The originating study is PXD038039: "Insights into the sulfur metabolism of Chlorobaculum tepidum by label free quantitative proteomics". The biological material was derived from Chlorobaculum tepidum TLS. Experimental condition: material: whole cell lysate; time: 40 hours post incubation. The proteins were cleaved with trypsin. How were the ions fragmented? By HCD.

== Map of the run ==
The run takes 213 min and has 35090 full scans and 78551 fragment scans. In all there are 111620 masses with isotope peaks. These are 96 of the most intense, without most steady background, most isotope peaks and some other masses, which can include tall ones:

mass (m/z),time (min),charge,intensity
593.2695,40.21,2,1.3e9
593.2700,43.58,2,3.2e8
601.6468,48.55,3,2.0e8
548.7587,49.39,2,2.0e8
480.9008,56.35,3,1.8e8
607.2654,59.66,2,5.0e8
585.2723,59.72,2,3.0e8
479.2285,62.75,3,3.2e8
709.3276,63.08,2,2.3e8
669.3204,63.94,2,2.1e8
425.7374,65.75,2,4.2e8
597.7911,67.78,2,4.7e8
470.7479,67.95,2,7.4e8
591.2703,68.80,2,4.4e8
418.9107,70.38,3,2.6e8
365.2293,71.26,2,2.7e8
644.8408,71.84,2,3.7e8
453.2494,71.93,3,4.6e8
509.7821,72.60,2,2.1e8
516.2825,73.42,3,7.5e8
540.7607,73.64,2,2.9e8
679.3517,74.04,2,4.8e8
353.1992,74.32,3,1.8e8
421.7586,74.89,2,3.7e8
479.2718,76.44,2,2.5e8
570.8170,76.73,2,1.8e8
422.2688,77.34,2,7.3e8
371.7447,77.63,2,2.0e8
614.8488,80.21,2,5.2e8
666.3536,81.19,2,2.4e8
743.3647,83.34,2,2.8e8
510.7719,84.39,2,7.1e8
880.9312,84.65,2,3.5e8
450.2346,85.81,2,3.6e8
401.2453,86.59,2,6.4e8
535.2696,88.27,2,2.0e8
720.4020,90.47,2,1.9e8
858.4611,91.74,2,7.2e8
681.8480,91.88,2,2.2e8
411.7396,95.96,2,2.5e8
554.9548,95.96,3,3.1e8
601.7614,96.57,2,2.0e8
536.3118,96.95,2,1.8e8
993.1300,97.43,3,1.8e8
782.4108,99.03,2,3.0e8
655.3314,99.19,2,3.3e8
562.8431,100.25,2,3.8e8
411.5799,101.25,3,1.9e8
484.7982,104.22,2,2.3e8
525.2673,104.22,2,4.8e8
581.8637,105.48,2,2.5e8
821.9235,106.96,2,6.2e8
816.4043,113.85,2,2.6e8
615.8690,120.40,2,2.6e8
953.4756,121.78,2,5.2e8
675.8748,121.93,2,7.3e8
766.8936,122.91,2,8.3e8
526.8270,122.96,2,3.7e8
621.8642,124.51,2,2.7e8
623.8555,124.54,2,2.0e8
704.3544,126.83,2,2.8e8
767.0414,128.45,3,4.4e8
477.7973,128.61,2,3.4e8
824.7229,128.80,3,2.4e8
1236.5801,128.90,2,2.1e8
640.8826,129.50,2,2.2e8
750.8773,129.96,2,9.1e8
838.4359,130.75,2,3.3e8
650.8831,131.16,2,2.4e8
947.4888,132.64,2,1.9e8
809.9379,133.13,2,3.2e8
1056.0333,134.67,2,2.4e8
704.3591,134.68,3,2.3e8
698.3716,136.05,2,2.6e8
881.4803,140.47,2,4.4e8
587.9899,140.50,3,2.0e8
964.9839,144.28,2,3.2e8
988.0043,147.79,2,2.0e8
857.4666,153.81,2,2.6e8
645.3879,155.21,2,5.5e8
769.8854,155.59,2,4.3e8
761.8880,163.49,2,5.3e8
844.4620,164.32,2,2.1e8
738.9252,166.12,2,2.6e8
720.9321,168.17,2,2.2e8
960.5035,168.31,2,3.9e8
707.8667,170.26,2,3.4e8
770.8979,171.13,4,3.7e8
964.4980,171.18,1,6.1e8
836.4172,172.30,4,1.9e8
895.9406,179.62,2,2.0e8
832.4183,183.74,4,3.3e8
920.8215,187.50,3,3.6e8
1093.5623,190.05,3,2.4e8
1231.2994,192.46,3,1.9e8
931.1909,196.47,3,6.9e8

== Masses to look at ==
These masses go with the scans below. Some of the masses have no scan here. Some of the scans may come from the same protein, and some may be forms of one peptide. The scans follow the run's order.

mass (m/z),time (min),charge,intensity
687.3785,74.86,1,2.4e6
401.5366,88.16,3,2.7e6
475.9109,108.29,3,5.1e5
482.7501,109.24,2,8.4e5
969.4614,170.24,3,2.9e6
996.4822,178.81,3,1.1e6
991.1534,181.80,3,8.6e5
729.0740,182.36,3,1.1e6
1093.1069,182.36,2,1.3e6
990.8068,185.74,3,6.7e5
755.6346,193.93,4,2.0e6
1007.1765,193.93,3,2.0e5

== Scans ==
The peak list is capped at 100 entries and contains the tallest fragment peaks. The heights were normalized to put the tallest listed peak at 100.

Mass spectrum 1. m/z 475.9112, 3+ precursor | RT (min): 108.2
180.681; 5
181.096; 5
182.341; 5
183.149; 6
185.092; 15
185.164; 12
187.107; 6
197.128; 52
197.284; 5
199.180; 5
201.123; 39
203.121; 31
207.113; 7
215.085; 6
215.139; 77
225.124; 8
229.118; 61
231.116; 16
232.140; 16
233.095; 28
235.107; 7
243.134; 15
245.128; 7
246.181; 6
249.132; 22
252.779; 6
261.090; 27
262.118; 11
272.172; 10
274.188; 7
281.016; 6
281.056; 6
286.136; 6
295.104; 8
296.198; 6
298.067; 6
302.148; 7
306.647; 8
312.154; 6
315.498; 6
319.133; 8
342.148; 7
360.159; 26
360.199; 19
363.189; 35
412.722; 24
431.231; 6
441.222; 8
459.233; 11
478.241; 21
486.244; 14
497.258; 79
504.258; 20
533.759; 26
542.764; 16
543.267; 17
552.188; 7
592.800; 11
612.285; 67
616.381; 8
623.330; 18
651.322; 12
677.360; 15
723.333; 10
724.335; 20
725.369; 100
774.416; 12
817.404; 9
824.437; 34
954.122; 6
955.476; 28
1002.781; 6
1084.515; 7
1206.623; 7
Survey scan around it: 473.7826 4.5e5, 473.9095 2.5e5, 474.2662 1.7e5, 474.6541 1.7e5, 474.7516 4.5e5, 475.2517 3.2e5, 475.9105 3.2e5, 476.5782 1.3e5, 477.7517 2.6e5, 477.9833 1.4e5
Peak identities: 232.140 -> y2 +GR, 360.199 -> y3 +Q, 497.258 -> y4 +H, 249.132 -> y4^2+, 612.285 -> y5 +D, 306.647 -> y5^2+, 725.369 -> y6 +L, 363.189 -> y6^2+, 824.437 -> y7 +V, 412.722 -> y7^2+, 955.476 -> y8 +M, 478.241 -> y8^2+, 1084.515 -> y9 +E, 542.764 -> y9^2+, 243.134 -> b2 +EI, 225.124 -> b2-18, 215.139 -> a2, 201.123 -> int(VE-28), 203.121 -> int(MV-28), 229.118 -> int(VE), 231.116 -> int(MV), 233.095 -> int(EM-28), 261.090 -> int(EM), 342.148 -> int(VEM-18), 360.159 -> int(VEM), 543.267 -> y9^2+ M+1
Possible sequences:
- EIVEMVLDHQGR: secure, 99%
Source protein: 3-deoxy-D-manno-octulosonate 8-phosphate phosphatase (CT0087, Q8KG81)

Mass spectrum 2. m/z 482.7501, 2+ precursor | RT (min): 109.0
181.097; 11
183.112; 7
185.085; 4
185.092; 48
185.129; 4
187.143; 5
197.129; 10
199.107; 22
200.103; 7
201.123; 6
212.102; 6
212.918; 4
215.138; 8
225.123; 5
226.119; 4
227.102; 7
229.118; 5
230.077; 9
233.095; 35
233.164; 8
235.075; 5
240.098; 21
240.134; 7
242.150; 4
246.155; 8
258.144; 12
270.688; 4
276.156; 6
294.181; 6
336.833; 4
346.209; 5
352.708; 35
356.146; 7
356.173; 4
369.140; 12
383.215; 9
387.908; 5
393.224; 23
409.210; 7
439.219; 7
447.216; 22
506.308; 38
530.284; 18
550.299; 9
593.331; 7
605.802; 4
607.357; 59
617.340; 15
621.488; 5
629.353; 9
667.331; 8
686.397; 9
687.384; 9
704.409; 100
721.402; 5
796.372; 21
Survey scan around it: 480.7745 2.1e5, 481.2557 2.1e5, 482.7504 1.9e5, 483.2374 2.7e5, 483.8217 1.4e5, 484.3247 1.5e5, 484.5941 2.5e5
Peak identities: 246.155 -> y2 +AR, 393.224 -> y3 +F, 506.308 -> y4 +L, 607.357 -> y5 +T, 704.409 -> y6 +P, 352.708 -> y6^2+, 686.397 -> y6-18, 687.384 -> y6-17, 233.095 -> a2, 181.097 -> int(PT-18), 187.143 -> int(TL-28), 197.129 -> int(TL-18), 199.107 -> int(PT), 215.138 -> int(TL)
Possible sequences:
- EMPTLFAR: secure, 99%
Source protein: 3-deoxy-D-manno-octulosonate 8-phosphate phosphatase (CT0087, Q8KG81)

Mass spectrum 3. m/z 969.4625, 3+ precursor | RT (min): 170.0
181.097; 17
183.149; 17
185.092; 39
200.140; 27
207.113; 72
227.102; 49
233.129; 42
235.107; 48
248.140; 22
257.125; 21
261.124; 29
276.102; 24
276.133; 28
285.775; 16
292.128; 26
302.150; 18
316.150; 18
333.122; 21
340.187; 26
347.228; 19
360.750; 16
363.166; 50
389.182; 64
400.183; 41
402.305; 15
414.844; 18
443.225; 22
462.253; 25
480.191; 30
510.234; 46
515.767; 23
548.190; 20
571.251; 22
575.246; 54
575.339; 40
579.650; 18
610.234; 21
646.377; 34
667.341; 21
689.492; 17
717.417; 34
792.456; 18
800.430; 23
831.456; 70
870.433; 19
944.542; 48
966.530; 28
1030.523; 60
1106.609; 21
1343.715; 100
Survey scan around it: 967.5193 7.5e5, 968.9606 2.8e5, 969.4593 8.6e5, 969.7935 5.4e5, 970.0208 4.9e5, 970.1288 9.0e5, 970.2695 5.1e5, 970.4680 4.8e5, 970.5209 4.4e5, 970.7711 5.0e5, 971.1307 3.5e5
Peak identities: 347.228 -> y3 +SIK, 462.253 -> y4 +D, 575.339 -> y5 +L, 646.377 -> y6 +A, 717.417 -> y7 +A, 831.456 -> y8 +N, 944.542 -> y9 +I, 1343.715 -> y13, 235.107 -> b2 +SF, 363.166 -> b3 +Q, 510.234 -> b4 +F, 207.113 -> a2, 257.125 -> int(NAA), 316.150 -> int(LDS), 333.122 -> int(GM(ox)Q), 389.182 -> int(QPY), 400.183 -> int(PSSQ), 443.225 -> int(SQIN), 480.191 -> int(FGM(ox)Q), 575.246 -> int(PYQAD)
Possible sequences:
- SFQFFGM(ox)QPYQADPSSQINAALDSIK: probable, 90%
Source protein: 3-deoxy-D-manno-octulosonate 8-phosphate phosphatase (CT0087, Q8KG81)

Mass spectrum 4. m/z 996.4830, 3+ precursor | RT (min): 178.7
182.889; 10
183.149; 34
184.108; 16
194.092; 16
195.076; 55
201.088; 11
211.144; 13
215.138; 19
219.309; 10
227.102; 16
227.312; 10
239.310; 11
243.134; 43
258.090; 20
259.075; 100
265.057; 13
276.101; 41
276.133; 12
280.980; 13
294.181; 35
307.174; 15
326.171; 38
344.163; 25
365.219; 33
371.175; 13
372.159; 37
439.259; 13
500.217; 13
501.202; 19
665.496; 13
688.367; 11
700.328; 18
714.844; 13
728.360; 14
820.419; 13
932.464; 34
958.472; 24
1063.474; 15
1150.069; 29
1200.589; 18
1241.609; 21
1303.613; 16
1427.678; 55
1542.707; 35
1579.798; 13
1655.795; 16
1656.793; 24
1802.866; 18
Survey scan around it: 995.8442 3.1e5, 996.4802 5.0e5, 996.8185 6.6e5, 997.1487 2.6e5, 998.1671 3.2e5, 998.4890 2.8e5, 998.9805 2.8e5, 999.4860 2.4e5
Peak identities: 294.181 -> y2 +FK, 365.219 -> y3 +A, 728.360 -> y6 +AYE, 1241.609 -> y10, 1427.678 -> y12 +GE, 1542.707 -> y13 +D, 1655.795 -> y14 +L, 1802.866 -> y15 +F, 958.472 -> y16^2+ +L, 276.101 -> b2 +QM(ox), 258.090 -> b2-18, 259.075 -> b2-17, 371.175 -> b3-18, 372.159 -> b3-17, 500.217 -> b4-18, 501.202 -> b4-17, 1303.613 -> b23-17^2+, 183.149 -> int(PI-28), 201.088 -> int(EA), 211.144 -> int(PI), 215.138 -> int(LE-28), 243.134 -> int(LE), 326.171 -> int(PID), 1656.793 -> y14 M+1
Possible sequences:
- QM(ox)LEATGPIDLFLDGEERLDAYEAFK: probable, 90%
Source protein: 3-deoxy-D-manno-octulosonate 8-phosphate phosphatase (CT0087, Q8KG81)

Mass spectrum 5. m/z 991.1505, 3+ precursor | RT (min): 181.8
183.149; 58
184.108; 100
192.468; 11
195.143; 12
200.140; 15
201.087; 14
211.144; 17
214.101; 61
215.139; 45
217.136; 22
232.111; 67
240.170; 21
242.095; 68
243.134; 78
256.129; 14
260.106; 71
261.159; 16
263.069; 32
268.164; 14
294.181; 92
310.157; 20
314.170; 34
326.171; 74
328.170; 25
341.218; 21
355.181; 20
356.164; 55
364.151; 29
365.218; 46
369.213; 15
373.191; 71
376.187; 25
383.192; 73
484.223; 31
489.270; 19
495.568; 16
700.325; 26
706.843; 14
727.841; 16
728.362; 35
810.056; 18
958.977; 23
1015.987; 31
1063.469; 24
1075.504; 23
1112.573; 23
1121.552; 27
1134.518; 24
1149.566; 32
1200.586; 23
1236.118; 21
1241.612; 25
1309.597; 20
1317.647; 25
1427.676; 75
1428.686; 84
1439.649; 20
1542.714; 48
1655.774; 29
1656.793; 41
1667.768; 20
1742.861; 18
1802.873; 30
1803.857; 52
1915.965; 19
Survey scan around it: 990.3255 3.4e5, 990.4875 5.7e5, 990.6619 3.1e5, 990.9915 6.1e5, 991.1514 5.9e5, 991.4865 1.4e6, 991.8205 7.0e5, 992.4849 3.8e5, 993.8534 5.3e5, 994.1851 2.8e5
Against scan 4, this peptide measures about 16.00 Da lighter. Shared peaks include scan 4's y2, y3, y6, y10, y12, y13, y14 and y15. Shifted by that mass: that scan's b2 to 260.106.
Peak identities: 294.181 -> y2 +FK, 365.218 -> y3 +A, 728.362 -> y6 +AYE, 1112.573 -> y9 +RLD, 1241.612 -> y10 +E, 1427.676 -> y12 +GE, 1542.714 -> y13 +D, 1655.774 -> y14 +L, 1802.873 -> y15 +F, 1015.987 -> y17^2+ +DL, 1149.566 -> y20^2+ +GPI, 260.106 -> b2 +QM, 373.191 -> b3 +L, 242.095 -> b2-18, 355.181 -> b3-18, 356.164 -> b3-17, 484.223 -> b4-18, 232.111 -> a2, 256.129 -> int(TGP), 268.164 -> int(GPI), 314.170 -> int(LEA), 326.171 -> int(PID), 364.151 -> int(AYE), 369.213 -> int(TGPI), 376.187 -> int(DLF), 383.192 -> int(GPID), 489.270 -> int(IDLF), 1428.686 -> y12 M+1
Possible sequences:
- QMLEATGPIDLFLDGEERLDAYEAFK: secure, 99%
Source protein: 3-deoxy-D-manno-octulosonate 8-phosphate phosphatase (CT0087, Q8KG81)

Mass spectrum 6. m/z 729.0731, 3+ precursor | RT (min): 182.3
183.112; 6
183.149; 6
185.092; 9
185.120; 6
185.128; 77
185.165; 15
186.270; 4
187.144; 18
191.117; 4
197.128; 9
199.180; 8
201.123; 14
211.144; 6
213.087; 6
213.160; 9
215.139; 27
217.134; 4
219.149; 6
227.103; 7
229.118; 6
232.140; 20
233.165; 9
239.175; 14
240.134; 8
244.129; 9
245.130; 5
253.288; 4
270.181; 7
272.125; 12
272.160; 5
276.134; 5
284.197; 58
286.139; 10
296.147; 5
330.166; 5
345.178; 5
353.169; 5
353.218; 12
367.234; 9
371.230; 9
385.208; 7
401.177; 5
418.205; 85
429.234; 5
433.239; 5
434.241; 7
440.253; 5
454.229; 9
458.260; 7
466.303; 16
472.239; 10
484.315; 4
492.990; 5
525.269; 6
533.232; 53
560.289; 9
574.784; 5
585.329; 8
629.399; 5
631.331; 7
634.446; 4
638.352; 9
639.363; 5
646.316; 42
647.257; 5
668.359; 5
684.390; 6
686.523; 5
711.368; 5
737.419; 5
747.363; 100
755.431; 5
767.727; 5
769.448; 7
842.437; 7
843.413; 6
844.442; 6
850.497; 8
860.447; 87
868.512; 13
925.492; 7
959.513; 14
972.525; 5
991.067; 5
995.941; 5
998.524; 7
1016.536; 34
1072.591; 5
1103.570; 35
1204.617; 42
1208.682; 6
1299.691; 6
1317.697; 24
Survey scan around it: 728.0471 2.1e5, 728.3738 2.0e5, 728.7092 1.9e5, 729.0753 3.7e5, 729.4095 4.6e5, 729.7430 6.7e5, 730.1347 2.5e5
Peak identities: 232.140 -> y2 +GR, 418.205 -> y4 +GE, 533.232 -> y5 +D, 646.316 -> y6 +L, 747.363 -> y7 +T, 860.447 -> y8 +I, 959.513 -> y9 +V, 1016.536 -> y10 +G, 1103.570 -> y11 +S, 1204.617 -> y12 +T, 1317.697 -> y13 +L, 185.128 -> b2 +AL, 284.197 -> b3 +V, 484.315 -> b5 +IS, 769.448 -> b8 +LDG, 868.512 -> b9 +V, 401.177 -> y4-17, 842.437 -> y8-18, 843.413 -> y8-17, 998.524 -> y10-18, 1299.691 -> y13-18, 466.303 -> b5-18, 850.497 -> b9-18, 1208.682 -> b13-18, 183.112 -> int(IS-18), 185.165 -> int(LV-28), 187.144 -> int(LT-28), 197.128 -> int(LT-18), 201.123 -> int(IS), 213.160 -> int(LV), 215.139 -> int(LT), 229.118 -> int(LD), 244.129 -> int(SGV), 270.181 -> int(GVL), 272.125 -> int(DGV), 286.139 -> int(LDG), 330.166 -> int(TLD), 345.178 -> int(TSGV), 371.230 -> int(GVLT), 385.208 -> int(LDGV), 429.234 -> int(ISLD)
Possible sequences:
- ALVISLDGVLTSGVITLDGEGR: secure, 98%
Source protein: 3-deoxy-D-manno-octulosonate 8-phosphate phosphatase (CT0087, Q8KG81)

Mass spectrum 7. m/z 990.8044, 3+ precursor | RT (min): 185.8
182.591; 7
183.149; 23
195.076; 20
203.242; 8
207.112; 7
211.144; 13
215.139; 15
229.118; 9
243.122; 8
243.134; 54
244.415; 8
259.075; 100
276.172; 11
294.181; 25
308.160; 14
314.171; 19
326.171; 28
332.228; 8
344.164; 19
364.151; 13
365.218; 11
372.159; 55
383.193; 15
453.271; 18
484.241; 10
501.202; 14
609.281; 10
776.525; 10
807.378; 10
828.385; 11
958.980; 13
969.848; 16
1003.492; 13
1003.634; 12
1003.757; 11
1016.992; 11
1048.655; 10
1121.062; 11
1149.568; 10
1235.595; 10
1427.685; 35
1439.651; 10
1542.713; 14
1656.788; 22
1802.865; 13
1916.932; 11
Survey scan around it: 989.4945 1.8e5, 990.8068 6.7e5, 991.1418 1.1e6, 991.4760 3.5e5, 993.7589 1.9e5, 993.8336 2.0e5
Against scan 4, the neutral mass is about 17.04 Da lighter. The peaks in common include that scan's y2, y3, y12, y13 and y15.
Peak identities: 294.181 -> y2 +FK, 365.218 -> y3 +A, 1427.685 -> y12, 1542.713 -> y13 +D, 1802.865 -> y15 +FL, 1121.062 -> y19^2+, 1149.568 -> y20^2+ +G, 1235.595 -> y22^2+ +AT, 259.075 -> b2 +(pyro)-QM(ox), 372.159 -> b3 +L, 501.202 -> b4 +E, 276.172 -> y2-18, 195.076 -> b2-64, 308.160 -> b3-64, 344.164 -> a3, 183.149 -> int(PI-28), 211.144 -> int(PI), 215.139 -> int(LE-28), 229.118 -> int(ID), 243.134 -> int(LE), 314.171 -> int(LEA), 326.171 -> int(PID), 364.151 -> int(AYE), 383.193 -> int(GPID)
Possible sequences:
- (pyro)-QM(ox)LEATGPIDLFLDGEERLDAYEAFK: probable, 90%
Source protein: 3-deoxy-D-manno-octulosonate 8-phosphate phosphatase (CT0087, Q8KG81)

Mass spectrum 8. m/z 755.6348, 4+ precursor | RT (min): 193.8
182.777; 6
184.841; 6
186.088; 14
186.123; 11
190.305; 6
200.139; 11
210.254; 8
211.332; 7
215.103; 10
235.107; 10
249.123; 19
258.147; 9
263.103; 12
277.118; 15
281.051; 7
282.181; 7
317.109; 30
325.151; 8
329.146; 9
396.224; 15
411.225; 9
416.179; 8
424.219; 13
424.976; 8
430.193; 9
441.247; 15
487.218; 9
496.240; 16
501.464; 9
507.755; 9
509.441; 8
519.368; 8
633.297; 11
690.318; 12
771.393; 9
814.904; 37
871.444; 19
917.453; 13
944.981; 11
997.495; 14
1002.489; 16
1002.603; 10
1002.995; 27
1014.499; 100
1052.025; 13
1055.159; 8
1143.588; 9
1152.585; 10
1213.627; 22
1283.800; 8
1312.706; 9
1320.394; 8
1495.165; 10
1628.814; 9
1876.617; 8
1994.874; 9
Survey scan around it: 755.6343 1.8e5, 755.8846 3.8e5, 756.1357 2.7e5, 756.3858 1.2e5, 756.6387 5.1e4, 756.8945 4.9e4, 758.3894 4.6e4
Peak identities: 496.240 -> y4, 633.297 -> y5 +H, 690.318 -> y6 +G, 917.453 -> y8 +NI, 1014.499 -> y9 +P, 507.755 -> y9^2+, 1213.627 -> y11 +AK, 1312.706 -> y12 +V, 771.393 -> y14^2+ +ND, 1628.814 -> y15 +S, 814.904 -> y15^2+, 871.444 -> y16^2+ +I, 944.981 -> y17^2+ +F, 1002.489 -> y18^2+ +D, 441.247 -> b5, 1052.025 -> b20^2+, 258.147 -> y2-18, 1143.588 -> y21-17^2+, 325.151 -> b4-17, 424.219 -> b5-17, 200.139 -> a3, 186.088 -> int(AN), 215.103 -> int(VD), 235.107 -> int(DF-28), 249.123 -> int(FE-28), 263.103 -> int(DF), 277.118 -> int(FE), 317.109 -> int(SND), 329.146 -> int(NDV), 416.179 -> int(SNDV), 430.193 -> int(ISND), 1002.995 -> y18^2+ M+1
Possible sequences:
- GVANVFESLVDFISNDVAKPNIGHGYEK: probable, 90%
Source protein: ATP synthase subunit a 2 (atpB2, Q8KGE7)

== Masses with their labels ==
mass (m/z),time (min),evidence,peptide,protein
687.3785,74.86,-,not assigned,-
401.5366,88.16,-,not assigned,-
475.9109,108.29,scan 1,EIVEMVLDHQGR,3-deoxy-D-manno-octulosonate 8-phosphate phosphatase (Q8KG81)
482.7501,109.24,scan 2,EMPTLFAR,3-deoxy-D-manno-octulosonate 8-phosphate phosphatase (Q8KG81)
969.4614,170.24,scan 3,SFQFFGM(ox)QPYQADPSSQINAALDSIK,3-deoxy-D-manno-octulosonate 8-phosphate phosphatase (Q8KG81)
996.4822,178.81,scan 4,QM(ox)LEATGPIDLFLDGEERLDAYEAFK,3-deoxy-D-manno-octulosonate 8-phosphate phosphatase (Q8KG81)
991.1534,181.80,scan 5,QMLEATGPIDLFLDGEERLDAYEAFK,3-deoxy-D-manno-octulosonate 8-phosphate phosphatase (Q8KG81)
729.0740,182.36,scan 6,ALVISLDGVLTSGVITLDGEGR,3-deoxy-D-manno-octulosonate 8-phosphate phosphatase (Q8KG81)
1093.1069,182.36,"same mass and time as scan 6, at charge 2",ALVISLDGVLTSGVITLDGEGR,3-deoxy-D-manno-octulosonate 8-phosphate phosphatase (Q8KG81)
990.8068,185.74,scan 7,(pyro)-QM(ox)LEATGPIDLFLDGEERLDAYEAFK,3-deoxy-D-manno-octulosonate 8-phosphate phosphatase (Q8KG81)
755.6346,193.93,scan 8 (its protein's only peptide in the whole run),GVANVFESLVDFISNDVAKPNIGHGYEK,atpB2 (rests on one peptide)
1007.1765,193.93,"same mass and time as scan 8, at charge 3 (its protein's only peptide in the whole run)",GVANVFESLVDFISNDVAKPNIGHGYEK,atpB2 (rests on one peptide)

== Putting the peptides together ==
- Scans 1, 2, 3, 4, 5, 6 and 7: 5 peptides of 3-deoxy-D-manno-octulosonate 8-phosphate phosphatase (CT0087, Q8KG81). These scans cover residues 3-58, 86-111 and 169-180 of its 190 residues.